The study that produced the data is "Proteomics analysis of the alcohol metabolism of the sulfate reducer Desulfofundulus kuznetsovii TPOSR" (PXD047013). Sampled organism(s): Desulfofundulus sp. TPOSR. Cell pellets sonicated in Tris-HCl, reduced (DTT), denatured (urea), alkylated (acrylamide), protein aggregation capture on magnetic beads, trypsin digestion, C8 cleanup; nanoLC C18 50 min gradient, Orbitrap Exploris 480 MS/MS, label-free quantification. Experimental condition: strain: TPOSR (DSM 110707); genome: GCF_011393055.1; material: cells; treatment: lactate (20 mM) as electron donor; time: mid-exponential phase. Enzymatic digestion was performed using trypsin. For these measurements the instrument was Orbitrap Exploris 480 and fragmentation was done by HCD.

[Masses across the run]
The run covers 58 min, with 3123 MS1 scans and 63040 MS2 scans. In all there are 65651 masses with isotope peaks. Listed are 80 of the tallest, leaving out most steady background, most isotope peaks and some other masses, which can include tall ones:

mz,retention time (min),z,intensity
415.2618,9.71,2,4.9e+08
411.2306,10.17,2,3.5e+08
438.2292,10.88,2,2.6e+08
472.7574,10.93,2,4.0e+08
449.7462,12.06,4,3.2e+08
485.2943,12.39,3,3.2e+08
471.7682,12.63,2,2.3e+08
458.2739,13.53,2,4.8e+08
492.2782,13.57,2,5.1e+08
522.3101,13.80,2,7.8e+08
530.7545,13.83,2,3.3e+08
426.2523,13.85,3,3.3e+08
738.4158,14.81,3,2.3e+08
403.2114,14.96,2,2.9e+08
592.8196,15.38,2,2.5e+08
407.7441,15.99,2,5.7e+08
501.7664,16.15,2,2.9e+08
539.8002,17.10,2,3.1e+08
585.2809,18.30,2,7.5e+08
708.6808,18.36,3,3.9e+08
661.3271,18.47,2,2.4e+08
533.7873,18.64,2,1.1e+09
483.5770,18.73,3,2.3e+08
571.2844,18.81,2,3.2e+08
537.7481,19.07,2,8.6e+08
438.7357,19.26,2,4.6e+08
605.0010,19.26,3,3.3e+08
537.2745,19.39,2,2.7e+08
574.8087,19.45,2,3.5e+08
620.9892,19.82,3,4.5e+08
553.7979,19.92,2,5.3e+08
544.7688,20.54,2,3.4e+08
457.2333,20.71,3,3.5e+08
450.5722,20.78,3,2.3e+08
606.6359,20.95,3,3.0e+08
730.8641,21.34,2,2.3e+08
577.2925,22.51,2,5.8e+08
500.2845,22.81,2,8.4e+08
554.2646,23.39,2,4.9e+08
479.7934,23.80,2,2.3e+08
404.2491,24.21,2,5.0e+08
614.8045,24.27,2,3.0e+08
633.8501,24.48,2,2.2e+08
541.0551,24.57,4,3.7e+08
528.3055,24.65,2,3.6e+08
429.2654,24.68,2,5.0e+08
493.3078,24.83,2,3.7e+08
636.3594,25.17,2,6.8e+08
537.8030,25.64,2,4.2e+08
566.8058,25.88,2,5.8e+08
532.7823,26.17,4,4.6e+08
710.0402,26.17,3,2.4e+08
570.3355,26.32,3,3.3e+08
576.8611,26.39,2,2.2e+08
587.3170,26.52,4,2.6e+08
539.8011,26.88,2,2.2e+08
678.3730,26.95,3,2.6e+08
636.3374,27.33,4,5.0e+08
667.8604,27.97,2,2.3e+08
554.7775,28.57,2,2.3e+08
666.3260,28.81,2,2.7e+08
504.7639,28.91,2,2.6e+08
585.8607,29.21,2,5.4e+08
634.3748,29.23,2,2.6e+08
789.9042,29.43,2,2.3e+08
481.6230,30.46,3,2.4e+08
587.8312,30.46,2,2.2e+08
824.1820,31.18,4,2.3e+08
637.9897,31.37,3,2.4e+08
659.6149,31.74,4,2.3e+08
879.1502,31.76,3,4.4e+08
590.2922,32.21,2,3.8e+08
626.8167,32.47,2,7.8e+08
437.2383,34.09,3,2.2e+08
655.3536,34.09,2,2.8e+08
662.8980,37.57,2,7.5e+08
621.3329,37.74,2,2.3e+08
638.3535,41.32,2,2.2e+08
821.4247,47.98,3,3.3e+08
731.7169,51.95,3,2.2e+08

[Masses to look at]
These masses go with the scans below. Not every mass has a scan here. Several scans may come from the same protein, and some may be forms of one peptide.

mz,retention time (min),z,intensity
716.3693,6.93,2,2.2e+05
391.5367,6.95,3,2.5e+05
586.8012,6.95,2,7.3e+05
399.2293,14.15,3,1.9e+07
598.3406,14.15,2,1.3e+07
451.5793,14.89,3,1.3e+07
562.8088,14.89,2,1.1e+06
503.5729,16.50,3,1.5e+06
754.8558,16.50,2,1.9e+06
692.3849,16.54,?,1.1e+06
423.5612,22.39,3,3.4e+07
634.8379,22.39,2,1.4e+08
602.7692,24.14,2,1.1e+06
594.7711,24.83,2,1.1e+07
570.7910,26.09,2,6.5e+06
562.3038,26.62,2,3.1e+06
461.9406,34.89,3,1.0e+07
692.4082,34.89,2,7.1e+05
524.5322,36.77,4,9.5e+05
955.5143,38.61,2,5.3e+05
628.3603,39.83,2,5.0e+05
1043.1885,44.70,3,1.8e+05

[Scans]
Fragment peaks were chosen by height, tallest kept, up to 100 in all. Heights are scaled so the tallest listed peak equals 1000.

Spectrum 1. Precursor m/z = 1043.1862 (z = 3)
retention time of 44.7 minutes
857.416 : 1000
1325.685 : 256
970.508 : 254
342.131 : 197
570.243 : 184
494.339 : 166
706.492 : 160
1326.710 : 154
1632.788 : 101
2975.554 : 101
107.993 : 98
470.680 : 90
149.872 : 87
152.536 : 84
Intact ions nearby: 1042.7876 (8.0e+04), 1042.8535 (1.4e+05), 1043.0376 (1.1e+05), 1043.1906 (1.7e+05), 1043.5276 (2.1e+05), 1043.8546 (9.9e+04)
Proposed peptide: IPIVAIVDTNC(pam)DPDEIDYVIPGNDDAIR via the M+1 peak
Posterior probability: 0.60
Peaks accounted for: internal PDE 342.131, b5+ 494.339, internal PDEID 570.243, b7+ 706.492, y8+ 857.416, y9+ 970.508, b12+ 1325.685

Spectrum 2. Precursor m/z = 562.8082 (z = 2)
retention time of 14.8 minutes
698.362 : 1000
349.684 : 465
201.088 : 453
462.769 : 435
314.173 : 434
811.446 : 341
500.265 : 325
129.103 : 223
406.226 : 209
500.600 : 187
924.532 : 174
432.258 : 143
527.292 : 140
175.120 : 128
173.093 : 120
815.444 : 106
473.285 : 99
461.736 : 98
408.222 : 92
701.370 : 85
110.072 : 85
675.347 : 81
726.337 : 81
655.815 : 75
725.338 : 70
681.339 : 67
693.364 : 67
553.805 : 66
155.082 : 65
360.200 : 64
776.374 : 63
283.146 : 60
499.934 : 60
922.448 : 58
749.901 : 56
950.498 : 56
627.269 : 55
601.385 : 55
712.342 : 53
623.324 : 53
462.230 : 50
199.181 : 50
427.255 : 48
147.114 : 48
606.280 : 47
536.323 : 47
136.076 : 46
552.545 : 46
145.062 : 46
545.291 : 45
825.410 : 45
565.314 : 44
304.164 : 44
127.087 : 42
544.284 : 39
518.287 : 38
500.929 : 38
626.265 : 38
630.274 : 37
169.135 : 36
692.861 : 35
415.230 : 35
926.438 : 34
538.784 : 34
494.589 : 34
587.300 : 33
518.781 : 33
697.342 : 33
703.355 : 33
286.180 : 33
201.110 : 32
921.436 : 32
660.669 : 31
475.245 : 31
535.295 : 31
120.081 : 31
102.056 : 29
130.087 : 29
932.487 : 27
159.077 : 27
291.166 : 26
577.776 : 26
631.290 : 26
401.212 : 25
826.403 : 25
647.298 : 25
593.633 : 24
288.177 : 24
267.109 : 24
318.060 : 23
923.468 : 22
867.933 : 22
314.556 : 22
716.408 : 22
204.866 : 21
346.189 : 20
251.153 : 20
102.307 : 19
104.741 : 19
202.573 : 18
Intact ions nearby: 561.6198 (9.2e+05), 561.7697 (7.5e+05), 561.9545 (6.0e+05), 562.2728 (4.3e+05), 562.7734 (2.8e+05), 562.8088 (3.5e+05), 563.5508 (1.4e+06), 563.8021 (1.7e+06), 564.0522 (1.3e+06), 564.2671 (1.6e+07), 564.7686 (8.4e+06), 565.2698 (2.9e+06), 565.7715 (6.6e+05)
Proposed peptide: AELLHEKER
Posterior probability: 0.99
Peaks accounted for: Imm-E 102.056, Imm-H 110.072, a2+ 173.093, y1+ 175.120, b2+ 201.088, internal LH 251.153, internal HE 267.109, a3+ 286.180, y2+ 304.164, b3+ 314.173, y5++ 349.684, y6++ 406.226, y3-NH3+ 415.230, b4+ 427.255, y3+ 432.258, y7++ 462.769, y8-H2O++ 518.287, y8-NH3++ 518.781, y8++ 527.292, prec-H2O++ 553.805, b6-H2O+ 675.347, y5-NH3+ 681.339, b6+ 693.364, y5+ 698.362, y6+ 811.446, y7+ 924.532, b8-H2O+ 932.487, b8+ 950.498

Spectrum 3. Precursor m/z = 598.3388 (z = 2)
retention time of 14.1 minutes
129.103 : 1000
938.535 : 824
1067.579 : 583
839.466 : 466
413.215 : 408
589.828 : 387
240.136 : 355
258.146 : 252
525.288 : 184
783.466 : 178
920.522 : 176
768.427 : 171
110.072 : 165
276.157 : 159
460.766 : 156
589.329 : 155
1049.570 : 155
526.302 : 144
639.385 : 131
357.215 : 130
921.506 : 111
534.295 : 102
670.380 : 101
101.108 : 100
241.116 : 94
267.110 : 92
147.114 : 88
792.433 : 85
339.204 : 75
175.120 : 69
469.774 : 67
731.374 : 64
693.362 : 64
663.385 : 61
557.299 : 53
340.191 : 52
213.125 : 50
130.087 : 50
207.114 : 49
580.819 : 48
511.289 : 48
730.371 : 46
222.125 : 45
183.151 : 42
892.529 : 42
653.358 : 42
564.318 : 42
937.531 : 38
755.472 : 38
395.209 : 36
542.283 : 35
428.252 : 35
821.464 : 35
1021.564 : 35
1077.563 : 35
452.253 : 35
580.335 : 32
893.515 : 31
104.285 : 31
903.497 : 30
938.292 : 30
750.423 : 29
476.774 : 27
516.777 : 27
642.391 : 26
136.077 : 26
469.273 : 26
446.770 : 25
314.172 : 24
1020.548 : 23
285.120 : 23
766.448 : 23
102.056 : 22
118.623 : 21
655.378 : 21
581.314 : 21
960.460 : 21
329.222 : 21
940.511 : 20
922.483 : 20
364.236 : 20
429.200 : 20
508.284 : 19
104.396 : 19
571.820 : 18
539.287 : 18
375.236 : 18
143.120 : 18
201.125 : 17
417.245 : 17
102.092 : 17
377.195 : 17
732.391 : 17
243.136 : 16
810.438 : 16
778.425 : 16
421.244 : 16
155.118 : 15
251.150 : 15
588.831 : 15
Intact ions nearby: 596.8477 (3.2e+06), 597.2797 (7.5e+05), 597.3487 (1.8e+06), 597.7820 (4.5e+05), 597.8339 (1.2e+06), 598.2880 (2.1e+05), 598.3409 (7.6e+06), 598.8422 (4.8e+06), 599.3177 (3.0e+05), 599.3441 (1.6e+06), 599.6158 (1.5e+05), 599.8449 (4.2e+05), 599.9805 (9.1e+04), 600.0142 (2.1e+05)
Proposed peptide: KEVAELLHEK
Posterior probability: 0.99
Peaks accounted for: a1+ 101.108, Imm-E 102.056, Imm-H 110.072, y1-H2O+ 129.103, y1-NH3+ 130.087, y1+ 147.114, b2-H2O+ 240.136, b2-NH3+ 241.116, internal EL 243.136, internal LH 251.150, b2+ 258.146, internal HE 267.110, y2+ 276.157, internal AEL 314.172, a3+ 329.222, b3-H2O+ 339.204, b3-NH3+ 340.191, b3+ 357.215, internal LLH 364.236, y3-H2O+ 395.209, y3+ 413.215, b4+ 428.252, internal EVAE 429.200, b8-NH3++ 452.253, b8++ 460.766, y8++ 469.774, b9-NH3++ 516.777, b9++ 525.288, y4+ 526.302, y9++ 534.295, b5-H2O+ 539.287, b5+ 557.299, prec-NH3++ 589.828, y5+ 639.385, b6-NH3+ 653.358, b6+ 670.380, y6-H2O+ 750.423, a7+ 755.472, y6+ 768.427, b7+ 783.466, y7+ 839.466, a8+ 892.529, b8-NH3+ 903.497, b8+ 920.522, y8-NH3+ 921.506, y8+ 938.535, b9+ 1049.570, y9+ 1067.579

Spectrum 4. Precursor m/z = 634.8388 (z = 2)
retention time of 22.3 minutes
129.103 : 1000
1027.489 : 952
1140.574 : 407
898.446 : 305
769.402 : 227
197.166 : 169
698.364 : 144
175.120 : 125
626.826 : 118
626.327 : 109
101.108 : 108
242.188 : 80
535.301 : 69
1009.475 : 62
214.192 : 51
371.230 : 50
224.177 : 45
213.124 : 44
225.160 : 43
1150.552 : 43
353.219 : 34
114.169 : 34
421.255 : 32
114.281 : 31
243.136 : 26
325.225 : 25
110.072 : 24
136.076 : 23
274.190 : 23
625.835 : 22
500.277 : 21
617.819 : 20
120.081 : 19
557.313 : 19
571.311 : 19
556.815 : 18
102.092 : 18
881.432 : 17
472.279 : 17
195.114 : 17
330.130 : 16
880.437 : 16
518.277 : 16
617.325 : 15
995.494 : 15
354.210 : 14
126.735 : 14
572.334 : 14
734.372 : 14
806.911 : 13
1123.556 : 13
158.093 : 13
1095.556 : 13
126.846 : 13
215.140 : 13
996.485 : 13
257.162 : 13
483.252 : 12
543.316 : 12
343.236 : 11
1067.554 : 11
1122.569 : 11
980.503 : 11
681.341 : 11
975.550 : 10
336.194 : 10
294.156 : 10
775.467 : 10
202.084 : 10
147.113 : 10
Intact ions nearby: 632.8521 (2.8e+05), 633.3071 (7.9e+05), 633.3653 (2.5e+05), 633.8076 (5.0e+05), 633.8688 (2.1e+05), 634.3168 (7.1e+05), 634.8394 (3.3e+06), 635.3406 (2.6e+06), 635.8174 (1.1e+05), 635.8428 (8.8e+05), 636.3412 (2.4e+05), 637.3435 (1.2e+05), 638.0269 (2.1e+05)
Proposed peptide: KIEEAYNFVR
Posterior probability: 0.99
Peaks accounted for: a1+ 101.108, Imm-F 120.081, Imm-Y 136.076, y1-NH3+ 158.093, y1+ 175.120, a2+ 214.192, internal IE-CO 215.140, b2-H2O+ 224.177, b2-NH3+ 225.160, b2+ 242.188, internal IE 243.136, y2-NH3+ 257.162, y2+ 274.190, internal EEA 330.130, a3+ 343.236, b3-H2O+ 353.219, b3+ 371.230, y3+ 421.255, a4+ 472.279, b4-NH3+ 483.252, b4+ 500.277, y4-NH3+ 518.277, y4+ 535.301, a5+ 543.316, b5+ 571.311, prec-H2O++ 625.835, prec-NH3++ 626.327, prec-NH3++ isotope 626.826, y5-NH3+ 681.341, y5+ 698.364, b6+ 734.372, y6+ 769.402, y7-H2O+ 880.437, y7-H2O+ isotope 881.432, y7+ 898.446, b8+ 995.494, y8-H2O+ 1009.475, y8+ 1027.489, y9-H2O+ 1122.569, y9-NH3+ 1123.556, y9+ 1140.574

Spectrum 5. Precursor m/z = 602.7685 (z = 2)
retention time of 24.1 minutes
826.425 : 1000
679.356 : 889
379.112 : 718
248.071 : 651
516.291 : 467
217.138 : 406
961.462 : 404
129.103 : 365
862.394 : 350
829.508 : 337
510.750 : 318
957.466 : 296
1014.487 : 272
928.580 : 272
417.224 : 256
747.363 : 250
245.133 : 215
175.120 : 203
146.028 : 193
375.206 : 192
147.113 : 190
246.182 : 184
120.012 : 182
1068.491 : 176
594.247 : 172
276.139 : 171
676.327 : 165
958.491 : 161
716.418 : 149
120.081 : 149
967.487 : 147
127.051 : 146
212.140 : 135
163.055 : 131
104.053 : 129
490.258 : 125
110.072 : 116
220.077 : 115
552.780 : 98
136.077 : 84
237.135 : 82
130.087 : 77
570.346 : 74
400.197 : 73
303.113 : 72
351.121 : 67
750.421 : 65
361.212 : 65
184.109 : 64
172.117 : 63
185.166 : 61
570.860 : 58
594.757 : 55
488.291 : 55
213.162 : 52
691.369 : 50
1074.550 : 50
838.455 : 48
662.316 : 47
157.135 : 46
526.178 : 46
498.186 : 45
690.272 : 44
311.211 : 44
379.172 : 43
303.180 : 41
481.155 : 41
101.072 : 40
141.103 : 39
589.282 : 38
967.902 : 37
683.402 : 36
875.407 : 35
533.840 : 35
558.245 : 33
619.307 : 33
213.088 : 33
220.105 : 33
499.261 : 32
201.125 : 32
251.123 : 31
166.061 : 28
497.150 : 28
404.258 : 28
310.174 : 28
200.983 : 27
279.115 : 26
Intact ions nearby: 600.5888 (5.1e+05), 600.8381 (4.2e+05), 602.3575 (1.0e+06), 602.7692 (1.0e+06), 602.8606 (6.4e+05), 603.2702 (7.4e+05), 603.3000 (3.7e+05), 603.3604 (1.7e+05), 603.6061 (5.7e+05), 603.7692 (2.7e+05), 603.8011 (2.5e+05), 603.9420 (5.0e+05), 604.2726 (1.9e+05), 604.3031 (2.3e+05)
Proposed peptide: C(pam)GM(ox)FYVNQR
Posterior probability: 0.99
Peaks accounted for: Imm-Q 101.072, Imm-M 104.053, Imm-F 120.081, Imm-Y 136.077, y1+ 175.120, y2+ 303.180, a3+ 351.121, b3+ 379.112, y3-NH3+ 400.197, y3+ 417.224, a4+ 498.186, y4-NH3+ 499.261, y4+ 516.291, b4+ 526.178, y5+ 679.356, y6+ 826.425
Likely also present: M(ox)KVILLEDVK, charge 2, m/z 602.36; its peaks: y1+ 147.113, y2+ 246.182, b2+ 276.139, y3+ 361.212, b3+ 375.206, b4+ 488.291, y6+ 716.418, y7+ 829.508, y8+ 928.580

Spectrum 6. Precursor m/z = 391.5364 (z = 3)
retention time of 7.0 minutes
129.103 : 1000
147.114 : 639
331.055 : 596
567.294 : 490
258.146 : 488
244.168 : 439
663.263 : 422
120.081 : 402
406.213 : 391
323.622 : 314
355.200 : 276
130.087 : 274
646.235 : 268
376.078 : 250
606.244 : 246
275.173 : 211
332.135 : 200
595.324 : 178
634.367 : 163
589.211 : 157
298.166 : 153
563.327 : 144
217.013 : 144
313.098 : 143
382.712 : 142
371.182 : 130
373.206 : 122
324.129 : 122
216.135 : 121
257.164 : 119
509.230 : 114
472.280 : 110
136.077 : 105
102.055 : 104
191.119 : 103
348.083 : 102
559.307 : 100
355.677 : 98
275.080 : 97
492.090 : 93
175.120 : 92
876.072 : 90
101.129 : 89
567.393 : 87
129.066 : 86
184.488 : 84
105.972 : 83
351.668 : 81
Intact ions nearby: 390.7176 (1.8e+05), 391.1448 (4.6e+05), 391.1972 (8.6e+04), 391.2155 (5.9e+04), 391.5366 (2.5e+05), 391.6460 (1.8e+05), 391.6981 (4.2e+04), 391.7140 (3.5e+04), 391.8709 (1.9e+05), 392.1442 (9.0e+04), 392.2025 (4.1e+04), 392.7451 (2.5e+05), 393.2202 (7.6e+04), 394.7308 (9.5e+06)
Proposed peptide: QKENNSVEPK
Posterior probability: 0.99
Peaks accounted for: Imm-E 102.055, b2-H2O++ 120.081, y1-H2O+ 129.103, y1-NH3+ 130.087, y1+ 147.114, y2+ 244.168, b2+ 257.164, y3-H2O+ 355.200, y3+ 373.206, y4+ 472.280, y5+ 559.307

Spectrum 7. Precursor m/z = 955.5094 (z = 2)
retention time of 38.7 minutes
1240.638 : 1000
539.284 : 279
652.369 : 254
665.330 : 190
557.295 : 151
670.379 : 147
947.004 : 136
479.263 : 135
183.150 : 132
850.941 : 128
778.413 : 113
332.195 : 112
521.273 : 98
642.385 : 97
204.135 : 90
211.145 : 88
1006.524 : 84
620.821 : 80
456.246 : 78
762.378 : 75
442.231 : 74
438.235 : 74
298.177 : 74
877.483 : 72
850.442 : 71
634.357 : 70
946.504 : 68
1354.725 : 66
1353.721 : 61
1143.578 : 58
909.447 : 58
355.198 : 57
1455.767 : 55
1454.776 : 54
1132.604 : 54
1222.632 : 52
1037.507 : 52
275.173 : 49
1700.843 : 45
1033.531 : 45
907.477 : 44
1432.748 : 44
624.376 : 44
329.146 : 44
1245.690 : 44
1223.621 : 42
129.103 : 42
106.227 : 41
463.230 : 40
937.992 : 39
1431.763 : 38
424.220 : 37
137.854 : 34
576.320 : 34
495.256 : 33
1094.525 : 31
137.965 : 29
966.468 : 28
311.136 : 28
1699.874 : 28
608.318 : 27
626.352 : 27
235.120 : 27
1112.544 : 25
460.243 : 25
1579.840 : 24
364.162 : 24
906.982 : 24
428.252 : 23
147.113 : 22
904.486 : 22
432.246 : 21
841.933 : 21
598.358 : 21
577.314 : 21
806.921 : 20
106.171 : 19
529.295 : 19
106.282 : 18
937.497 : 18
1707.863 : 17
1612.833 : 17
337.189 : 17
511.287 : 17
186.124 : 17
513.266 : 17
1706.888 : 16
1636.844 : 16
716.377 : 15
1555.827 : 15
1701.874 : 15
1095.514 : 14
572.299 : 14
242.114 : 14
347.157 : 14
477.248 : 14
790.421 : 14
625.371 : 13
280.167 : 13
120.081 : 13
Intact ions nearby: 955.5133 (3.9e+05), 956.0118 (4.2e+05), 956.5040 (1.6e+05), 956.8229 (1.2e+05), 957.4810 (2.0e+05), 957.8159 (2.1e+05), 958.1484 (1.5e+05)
Proposed peptide: none found

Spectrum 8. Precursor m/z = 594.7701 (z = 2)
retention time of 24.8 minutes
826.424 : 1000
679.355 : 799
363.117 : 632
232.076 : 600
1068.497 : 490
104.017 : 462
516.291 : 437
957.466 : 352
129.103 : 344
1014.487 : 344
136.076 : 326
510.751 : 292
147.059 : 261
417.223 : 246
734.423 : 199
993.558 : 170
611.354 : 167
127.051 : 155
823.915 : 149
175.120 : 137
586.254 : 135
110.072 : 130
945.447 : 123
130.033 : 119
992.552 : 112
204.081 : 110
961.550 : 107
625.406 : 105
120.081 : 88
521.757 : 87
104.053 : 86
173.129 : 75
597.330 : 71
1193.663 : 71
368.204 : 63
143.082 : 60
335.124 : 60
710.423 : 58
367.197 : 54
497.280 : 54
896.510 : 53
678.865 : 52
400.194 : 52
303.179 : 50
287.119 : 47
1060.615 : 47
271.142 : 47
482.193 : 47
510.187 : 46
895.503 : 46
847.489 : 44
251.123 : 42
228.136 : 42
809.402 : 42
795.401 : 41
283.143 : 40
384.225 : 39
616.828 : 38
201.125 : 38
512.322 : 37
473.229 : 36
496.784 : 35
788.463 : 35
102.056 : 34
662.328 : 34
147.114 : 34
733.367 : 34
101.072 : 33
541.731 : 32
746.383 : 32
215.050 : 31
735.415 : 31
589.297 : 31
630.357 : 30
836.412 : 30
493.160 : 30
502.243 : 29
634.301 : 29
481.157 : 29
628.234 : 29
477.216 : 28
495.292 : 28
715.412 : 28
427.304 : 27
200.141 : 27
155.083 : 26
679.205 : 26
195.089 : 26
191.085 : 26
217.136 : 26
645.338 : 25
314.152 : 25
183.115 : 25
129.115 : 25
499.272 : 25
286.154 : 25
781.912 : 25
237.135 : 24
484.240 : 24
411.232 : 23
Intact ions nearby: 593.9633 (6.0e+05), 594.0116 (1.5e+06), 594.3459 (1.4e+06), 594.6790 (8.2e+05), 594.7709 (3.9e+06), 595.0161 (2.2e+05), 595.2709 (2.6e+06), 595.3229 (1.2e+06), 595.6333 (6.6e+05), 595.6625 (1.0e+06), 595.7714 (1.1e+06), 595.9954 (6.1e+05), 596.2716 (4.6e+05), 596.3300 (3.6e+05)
Compared with scan 5, this peptide measures about 16.00 Da lighter. Recurring here: that scan's y1+, y2+, y3+, y4+, y5+ and y6+. Shifted by that mass: scan 5's b3+ to 363.117, b4+ to 510.187.
Proposed peptide: C(pam)GMFYVNQR
Posterior probability: 0.99
Peaks accounted for: Imm-Q 101.072, Imm-M 104.053, Imm-F 120.081, Imm-R 129.115, Imm-Y 136.076, a1+ 147.059, y1+ 175.120, a2+ 204.081, b2+ 232.076, y2-NH3+ 286.154, y2+ 303.179, a3+ 335.124, b3+ 363.117, y3-NH3+ 400.194, y3+ 417.223, a4+ 482.193, b4+ 510.187, y4+ 516.291, prec-NH3++ 586.254, y5-NH3+ 662.328, y5+ 679.355, y6-NH3+ 809.402, y6+ 826.424, y7+ 957.466, y8+ 1014.487
Likely also present: IKGVNIYPGQVDHVLK, charge 3, m/z 594.01; its peaks: y1+ 147.114, b5+ 512.322, y5+ 611.354, b6+ 625.406, y6+ 710.423, y8+ 895.503, y9+ 992.552

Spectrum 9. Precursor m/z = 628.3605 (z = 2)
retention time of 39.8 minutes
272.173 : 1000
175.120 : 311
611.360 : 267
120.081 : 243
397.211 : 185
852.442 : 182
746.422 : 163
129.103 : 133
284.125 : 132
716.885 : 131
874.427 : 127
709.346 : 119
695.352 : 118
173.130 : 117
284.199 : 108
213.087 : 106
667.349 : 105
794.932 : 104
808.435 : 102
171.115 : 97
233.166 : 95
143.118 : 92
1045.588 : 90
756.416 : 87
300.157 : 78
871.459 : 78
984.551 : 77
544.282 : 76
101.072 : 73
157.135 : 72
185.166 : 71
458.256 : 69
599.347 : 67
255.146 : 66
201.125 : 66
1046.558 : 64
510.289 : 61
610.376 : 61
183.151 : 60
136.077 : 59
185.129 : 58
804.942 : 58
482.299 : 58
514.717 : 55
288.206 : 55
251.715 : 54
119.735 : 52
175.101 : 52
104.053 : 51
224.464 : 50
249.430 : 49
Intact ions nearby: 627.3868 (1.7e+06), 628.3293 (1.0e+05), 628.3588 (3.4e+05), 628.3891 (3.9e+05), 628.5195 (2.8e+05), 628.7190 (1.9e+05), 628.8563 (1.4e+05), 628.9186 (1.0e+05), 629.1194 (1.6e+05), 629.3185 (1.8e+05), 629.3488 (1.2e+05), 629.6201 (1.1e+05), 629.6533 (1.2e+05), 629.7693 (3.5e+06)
Proposed peptide: LPDALFVIDPR
Posterior probability: 0.99
Peaks accounted for: Imm-F 120.081, internal AL-CO 157.135, y1+ 175.120, a2+ 183.151, internal AL 185.129, internal PD 213.087, y2-NH3+ 255.146, y2+ 272.173, internal PDA 284.125, internal DAL 300.157, b4+ 397.211, a5+ 482.299, b5+ 510.289, internal PDALF 544.282, y5+ 599.347, y6+ 746.422, b7+ 756.416, b9+ 984.551, y9+ 1045.588

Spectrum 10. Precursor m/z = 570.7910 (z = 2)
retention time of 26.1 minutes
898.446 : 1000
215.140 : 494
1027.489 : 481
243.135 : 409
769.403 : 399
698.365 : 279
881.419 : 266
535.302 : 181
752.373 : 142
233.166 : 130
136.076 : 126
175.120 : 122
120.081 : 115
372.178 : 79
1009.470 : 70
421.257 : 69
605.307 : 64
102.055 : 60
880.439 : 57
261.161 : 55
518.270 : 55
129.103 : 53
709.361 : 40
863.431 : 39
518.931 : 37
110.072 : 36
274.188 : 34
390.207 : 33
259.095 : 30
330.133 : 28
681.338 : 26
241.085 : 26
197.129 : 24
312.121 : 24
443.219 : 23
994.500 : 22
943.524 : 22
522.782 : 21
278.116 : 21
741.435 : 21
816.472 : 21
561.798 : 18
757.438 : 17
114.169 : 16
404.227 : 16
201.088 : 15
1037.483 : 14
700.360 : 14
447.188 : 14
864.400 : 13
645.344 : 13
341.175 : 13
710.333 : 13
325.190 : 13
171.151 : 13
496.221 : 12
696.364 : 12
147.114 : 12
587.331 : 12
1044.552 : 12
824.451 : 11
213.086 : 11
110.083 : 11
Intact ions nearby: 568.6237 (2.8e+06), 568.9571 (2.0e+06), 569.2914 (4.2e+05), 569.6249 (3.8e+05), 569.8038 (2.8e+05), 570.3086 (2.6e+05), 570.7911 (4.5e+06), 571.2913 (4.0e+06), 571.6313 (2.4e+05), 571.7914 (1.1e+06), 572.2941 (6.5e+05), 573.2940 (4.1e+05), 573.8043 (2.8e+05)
Compared with scan 4, the neutral mass is about 128.10 Da lighter. Shared peaks include scan 4's y1+, y2+, y3+, y4+, y5+, y6+, y7+ and y8+. Moved by the same mass: scan 4's b3+ to 243.135 (b2+ here), b4+ to 372.178 (b3+ here), b5+ to 443.219 (b4+ here).
Proposed peptide: IEEAYNFVR
Posterior probability: 0.99
Peaks accounted for: Imm-E 102.055, Imm-F 120.081, Imm-Y 136.076, y1+ 175.120, internal EA 201.088, a2+ 215.140, internal EE-H2O 241.085, b2+ 243.135, internal EE 259.095, y2+ 274.188, internal YN 278.116, internal EEA-H2O 312.121, internal EEA 330.133, y5-NH3++ 341.175, b3+ 372.178, y3-NH3+ 404.227, y3+ 421.257, b4+ 443.219, internal AYNF 496.221, y4-NH3+ 518.270, y4+ 535.302, y5-NH3+ 681.338, y5+ 698.365, y6-NH3+ 752.373, y6+ 769.403, y7-H2O+ 880.439, y7-NH3+ 881.419, y7+ 898.446, y8-H2O+ 1009.470, y8+ 1027.489

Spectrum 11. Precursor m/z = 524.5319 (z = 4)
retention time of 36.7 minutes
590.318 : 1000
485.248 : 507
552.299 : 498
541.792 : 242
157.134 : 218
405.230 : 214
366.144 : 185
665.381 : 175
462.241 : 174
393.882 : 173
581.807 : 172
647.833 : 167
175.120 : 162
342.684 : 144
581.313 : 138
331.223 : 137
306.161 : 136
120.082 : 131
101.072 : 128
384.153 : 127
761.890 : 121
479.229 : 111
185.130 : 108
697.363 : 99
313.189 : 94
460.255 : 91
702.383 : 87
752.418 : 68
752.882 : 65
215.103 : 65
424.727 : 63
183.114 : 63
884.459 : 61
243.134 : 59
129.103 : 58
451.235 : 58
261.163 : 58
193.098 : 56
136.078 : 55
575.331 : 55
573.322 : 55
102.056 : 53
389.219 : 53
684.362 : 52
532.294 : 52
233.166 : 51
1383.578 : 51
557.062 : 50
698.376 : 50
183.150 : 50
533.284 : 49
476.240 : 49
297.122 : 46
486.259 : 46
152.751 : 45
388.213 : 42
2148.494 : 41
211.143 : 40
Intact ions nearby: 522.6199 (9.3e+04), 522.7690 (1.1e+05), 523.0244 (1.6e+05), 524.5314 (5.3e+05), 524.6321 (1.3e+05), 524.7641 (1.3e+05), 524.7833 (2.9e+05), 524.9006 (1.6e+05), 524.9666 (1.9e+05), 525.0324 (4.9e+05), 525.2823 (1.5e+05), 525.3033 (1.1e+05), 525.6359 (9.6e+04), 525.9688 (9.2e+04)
Proposed peptide: ALQFLEVDPLGLDHTDRR
Posterior probability: 0.99
Peaks accounted for: Imm-Q 101.072, Imm-E 102.056, Imm-F 120.082, a2+ 157.134, y1+ 175.120, b2+ 185.130, internal VD 215.103, internal FL-CO 233.166, internal LE 243.134, internal FL 261.163, b3+ 313.189, y2+ 331.223, y5++ 342.684, internal LQF 389.219, y10+++ 393.882, b4+ 460.255, y8-H2O++ 476.240, y8++ 485.248, y9-NH3++ 533.284, y9++ 541.792, y10-H2O++ 581.313, y10-NH3++ 581.807, y10++ 590.318, y11++ 647.833, y5+ 684.362, y12++ 697.363, b6+ 702.383, y13-H2O++ 752.882, y13++ 761.890

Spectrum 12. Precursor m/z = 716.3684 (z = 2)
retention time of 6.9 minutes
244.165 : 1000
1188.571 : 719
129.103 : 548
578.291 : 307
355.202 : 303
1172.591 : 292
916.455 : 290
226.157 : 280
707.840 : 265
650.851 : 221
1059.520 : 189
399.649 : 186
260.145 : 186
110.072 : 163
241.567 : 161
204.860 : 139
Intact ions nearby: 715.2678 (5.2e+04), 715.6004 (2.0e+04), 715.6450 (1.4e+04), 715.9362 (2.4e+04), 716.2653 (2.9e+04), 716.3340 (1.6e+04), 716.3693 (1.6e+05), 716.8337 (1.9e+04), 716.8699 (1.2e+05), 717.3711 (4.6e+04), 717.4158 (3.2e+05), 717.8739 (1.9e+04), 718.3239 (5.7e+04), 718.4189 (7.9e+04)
Proposed peptide: MKQKENNSVEPK
Posterior probability: 0.90
Peaks accounted for: y1-H2O+ 129.103, y2-H2O+ 226.157, y2+ 244.165, b2+ 260.145, y3-H2O+ 355.202, y10-NH3++ 578.291, y11++ 650.851, prec-NH3++ 707.840, y8+ 916.455, b9+ 1059.520, y10+ 1172.591, b10+ 1188.571

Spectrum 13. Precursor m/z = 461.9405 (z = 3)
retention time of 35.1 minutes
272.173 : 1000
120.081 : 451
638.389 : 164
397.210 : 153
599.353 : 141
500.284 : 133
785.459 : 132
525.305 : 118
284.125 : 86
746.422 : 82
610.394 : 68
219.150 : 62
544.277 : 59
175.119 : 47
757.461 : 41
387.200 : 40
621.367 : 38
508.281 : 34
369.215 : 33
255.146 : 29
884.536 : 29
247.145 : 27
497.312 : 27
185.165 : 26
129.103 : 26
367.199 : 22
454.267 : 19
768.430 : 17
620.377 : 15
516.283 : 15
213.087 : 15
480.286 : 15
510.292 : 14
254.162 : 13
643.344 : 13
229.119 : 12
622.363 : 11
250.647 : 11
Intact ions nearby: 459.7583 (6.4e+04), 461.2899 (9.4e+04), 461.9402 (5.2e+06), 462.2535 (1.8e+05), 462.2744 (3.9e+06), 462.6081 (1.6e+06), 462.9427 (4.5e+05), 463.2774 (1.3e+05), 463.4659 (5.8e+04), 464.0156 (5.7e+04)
Against scan 9, this peptide measures about 128.09 Da heavier. The peaks in common include scan 9's y1+, y2+, y5+ and y6+. Shifted by that mass: scan 9's b4+ to 525.305 (b5+ here), b5+ to 638.389 (b6+ here).
Proposed peptide: KLPDALFVIDPR
Posterior probability: 0.99
Peaks accounted for: Imm-F 120.081, y1+ 175.119, internal PD 213.087, internal FV-CO 219.150, internal ID 229.119, internal FV 247.145, y4++ 250.647, y2-H2O+ 254.162, y2-NH3+ 255.146, y2+ 272.173, internal PDA 284.125, y3+ 387.200, internal LPDA 397.210, b4+ 454.267, a5+ 497.312, y4+ 500.284, b5-NH3+ 508.281, b5+ 525.305, internal PDALF 544.277, y5+ 599.353, a6+ 610.394, b6-H2O+ 620.377, b6-NH3+ 621.367, b6+ 638.389, internal PDALFV 643.344, y6+ 746.422, a7+ 757.461, b7-NH3+ 768.430, b7+ 785.459, b8+ 884.536

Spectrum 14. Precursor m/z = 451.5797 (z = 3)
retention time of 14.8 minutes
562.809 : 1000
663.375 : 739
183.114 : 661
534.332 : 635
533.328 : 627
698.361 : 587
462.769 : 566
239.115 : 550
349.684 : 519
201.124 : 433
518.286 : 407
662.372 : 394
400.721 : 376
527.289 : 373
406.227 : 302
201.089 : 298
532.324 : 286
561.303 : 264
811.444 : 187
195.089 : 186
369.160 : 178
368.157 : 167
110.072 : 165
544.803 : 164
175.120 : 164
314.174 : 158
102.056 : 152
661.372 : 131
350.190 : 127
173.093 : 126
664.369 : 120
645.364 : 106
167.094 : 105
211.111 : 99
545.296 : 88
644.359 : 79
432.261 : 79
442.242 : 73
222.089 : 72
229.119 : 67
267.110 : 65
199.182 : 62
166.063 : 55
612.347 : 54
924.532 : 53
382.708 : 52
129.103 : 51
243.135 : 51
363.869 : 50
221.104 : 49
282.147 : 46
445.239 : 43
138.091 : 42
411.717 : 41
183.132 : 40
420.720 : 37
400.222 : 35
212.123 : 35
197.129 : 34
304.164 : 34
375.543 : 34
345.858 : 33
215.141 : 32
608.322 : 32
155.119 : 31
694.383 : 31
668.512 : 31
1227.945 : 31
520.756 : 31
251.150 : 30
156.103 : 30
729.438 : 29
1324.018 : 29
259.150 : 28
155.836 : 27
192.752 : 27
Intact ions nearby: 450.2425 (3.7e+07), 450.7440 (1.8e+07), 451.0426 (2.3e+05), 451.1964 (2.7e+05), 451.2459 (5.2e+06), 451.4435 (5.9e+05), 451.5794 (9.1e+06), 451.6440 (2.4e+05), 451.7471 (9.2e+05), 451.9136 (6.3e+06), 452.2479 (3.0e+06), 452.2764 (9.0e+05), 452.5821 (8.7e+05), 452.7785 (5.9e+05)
Compared with scan 2, the neutral mass is about 228.12 Da heavier. The two peak together, so the shorter may have broken off the longer in the ion source. The peaks in common include scan 2's y3+, y5+, y5++, y6+, y6++, y7+, y7++ and y8++.
Proposed peptide: EVAELLHEKER
Posterior probability: 0.99
Peaks accounted for: a1+ 102.056, Imm-H 110.072, internal AE-CO 173.093, y1+ 175.120, internal AE 201.089, a2+ 201.124, b2-H2O+ 211.111, internal EL-CO 215.141, b2+ 229.119, internal HE-CO 239.115, internal EL 243.135, internal LH 251.150, internal HE 267.110, b3-H2O+ 282.147, y2+ 304.164, internal AEL 314.174, y5++ 349.684, y9+++ 375.543, y6++ 406.227, y3+ 432.261, y7++ 462.769, y8-H2O++ 518.286, y8++ 527.289, y4+ 561.303, y9++ 562.809, y10++ 612.347, y5+ 698.361, y6+ 811.444, y7+ 924.532

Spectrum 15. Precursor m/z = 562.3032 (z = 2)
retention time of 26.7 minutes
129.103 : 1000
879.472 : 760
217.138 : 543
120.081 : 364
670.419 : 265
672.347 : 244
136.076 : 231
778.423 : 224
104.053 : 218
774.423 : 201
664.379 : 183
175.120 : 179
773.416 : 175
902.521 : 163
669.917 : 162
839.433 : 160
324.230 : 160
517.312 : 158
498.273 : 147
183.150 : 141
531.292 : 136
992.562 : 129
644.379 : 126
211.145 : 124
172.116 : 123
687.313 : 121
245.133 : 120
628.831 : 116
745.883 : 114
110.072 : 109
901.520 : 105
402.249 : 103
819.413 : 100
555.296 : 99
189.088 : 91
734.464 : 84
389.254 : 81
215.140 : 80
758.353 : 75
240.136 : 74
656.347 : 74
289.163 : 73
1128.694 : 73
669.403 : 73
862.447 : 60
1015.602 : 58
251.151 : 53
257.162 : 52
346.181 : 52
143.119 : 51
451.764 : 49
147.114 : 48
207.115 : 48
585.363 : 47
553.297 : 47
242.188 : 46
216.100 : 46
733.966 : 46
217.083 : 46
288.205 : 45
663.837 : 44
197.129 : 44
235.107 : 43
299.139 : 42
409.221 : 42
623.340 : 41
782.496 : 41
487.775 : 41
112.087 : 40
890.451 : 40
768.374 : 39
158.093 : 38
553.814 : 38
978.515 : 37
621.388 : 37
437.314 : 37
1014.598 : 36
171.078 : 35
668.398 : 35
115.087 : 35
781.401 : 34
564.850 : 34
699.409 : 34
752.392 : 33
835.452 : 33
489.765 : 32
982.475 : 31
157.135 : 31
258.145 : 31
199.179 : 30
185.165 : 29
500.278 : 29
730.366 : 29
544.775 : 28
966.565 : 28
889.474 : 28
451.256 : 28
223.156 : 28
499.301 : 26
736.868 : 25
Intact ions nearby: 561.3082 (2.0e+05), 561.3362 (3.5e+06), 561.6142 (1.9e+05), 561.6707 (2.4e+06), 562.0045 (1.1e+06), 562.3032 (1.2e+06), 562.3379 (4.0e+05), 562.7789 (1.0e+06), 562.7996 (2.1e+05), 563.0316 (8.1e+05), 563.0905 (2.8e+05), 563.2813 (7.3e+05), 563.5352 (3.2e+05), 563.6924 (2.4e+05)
Proposed peptide: MLTNFQTIR
Posterior probability: 0.99
Peaks accounted for: Imm-M 104.053, Imm-R-NH3 112.087, Imm-F 120.081, y1-NH3+ 158.093, y1+ 175.120, a2+ 217.138, b2+ 245.133, y2+ 288.205, b3+ 346.181, y3+ 389.254, y8-H2O++ 487.775, y4-H2O+ 499.301, y4+ 517.312, prec-H2O++ 553.297, y5+ 664.379, y6+ 778.423, y7-NH3+ 862.447, y7+ 879.472, y8+ 992.562

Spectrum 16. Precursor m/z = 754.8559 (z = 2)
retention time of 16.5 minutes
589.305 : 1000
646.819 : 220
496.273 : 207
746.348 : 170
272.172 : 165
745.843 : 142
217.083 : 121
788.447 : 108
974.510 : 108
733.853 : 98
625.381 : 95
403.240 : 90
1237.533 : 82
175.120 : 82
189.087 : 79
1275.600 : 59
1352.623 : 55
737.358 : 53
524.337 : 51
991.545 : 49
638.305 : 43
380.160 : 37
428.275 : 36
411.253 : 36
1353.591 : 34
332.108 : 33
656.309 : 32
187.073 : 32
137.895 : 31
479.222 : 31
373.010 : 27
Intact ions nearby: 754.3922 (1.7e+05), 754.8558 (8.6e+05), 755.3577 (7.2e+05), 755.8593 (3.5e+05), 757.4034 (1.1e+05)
Proposed peptide: SEDGEGEYTLRPR
Posterior probability: 0.99
Peaks accounted for: y1+ 175.120, internal GE 187.073, a2+ 189.087, b2+ 217.083, y2+ 272.172, b3+ 332.108, y6++ 403.240, y3+ 428.275, y8++ 496.273, y4-NH3+ 524.337, y10++ 589.305, y5-NH3+ 625.381, y11-NH3++ 638.305, y11++ 646.819, prec-NH3++ 746.348, y6-NH3+ 788.447, y8-NH3+ 974.510, y8+ 991.545, b11+ 1237.533, y11-NH3+ 1275.600

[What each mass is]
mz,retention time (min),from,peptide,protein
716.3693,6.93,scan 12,MKQKENNSVEPK,Uncharacterized protein (A0A1M6E705)
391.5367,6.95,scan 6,QKENNSVEPK,Uncharacterized protein (A0A1M6E705)
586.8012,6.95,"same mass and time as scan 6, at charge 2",QKENNSVEPK,Uncharacterized protein (A0A1M6E705)
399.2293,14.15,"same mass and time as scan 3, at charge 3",KEVAELLHEK,a variant or close relative of rpsB
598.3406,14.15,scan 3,KEVAELLHEK,a variant or close relative of rpsB
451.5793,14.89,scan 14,EVAELLHEKER,a variant or close relative of rpsB
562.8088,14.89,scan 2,AELLHEKER,a variant or close relative of rpsB
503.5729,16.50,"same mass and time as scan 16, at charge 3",SEDGEGEYTLRPR,ruvB
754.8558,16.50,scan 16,SEDGEGEYTLRPR,ruvB
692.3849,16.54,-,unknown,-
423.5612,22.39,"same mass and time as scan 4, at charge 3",KIEEAYNFVR,rpsB
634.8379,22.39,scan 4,KIEEAYNFVR,rpsB
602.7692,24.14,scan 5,C(pam)GM(ox)FYVNQR,rpsB
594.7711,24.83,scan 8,C(pam)GMFYVNQR,rpsB
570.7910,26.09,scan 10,IEEAYNFVR,rpsB
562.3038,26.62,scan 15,MLTNFQTIR,rpsB
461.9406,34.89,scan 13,KLPDALFVIDPR,rpsB
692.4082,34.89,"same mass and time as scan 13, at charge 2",KLPDALFVIDPR,rpsB
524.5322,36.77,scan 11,ALQFLEVDPLGLDHTDRR,ruvB
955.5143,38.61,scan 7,unknown,-
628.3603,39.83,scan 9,LPDALFVIDPR,rpsB
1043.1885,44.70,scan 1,IPIVAIVDTNC(pam)DPDEIDYVIPGNDDAIR via the M+1 peak (uncertain),"rpsB, if the peptide is right"

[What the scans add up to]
- Scans 2, 3, 4, 5, 8, 9, 10, 13, 14 and 15: 9 peptides of Small ribosomal subunit protein uS2 (rpsB, A0A1M6B2R9, Desulfofundulus thermosubterraneus) or of its close relatives. Scan 1 may belong here too.
- Scans 6 and 12: 2 peptides of Uncharacterized protein (SAMN02745219_01124, A0A1M6E705, Desulfofundulus thermosubterraneus). These scans cover residues 1-12 of its 64 residues.
- Scans 11 and 16: 2 peptides of Holliday junction branch migration complex subunit RuvB (ruvB, A0A1M6H730, Desulfofundulus thermosubterraneus). These scans cover residues 12-24 and 248-265 of its 340 residues.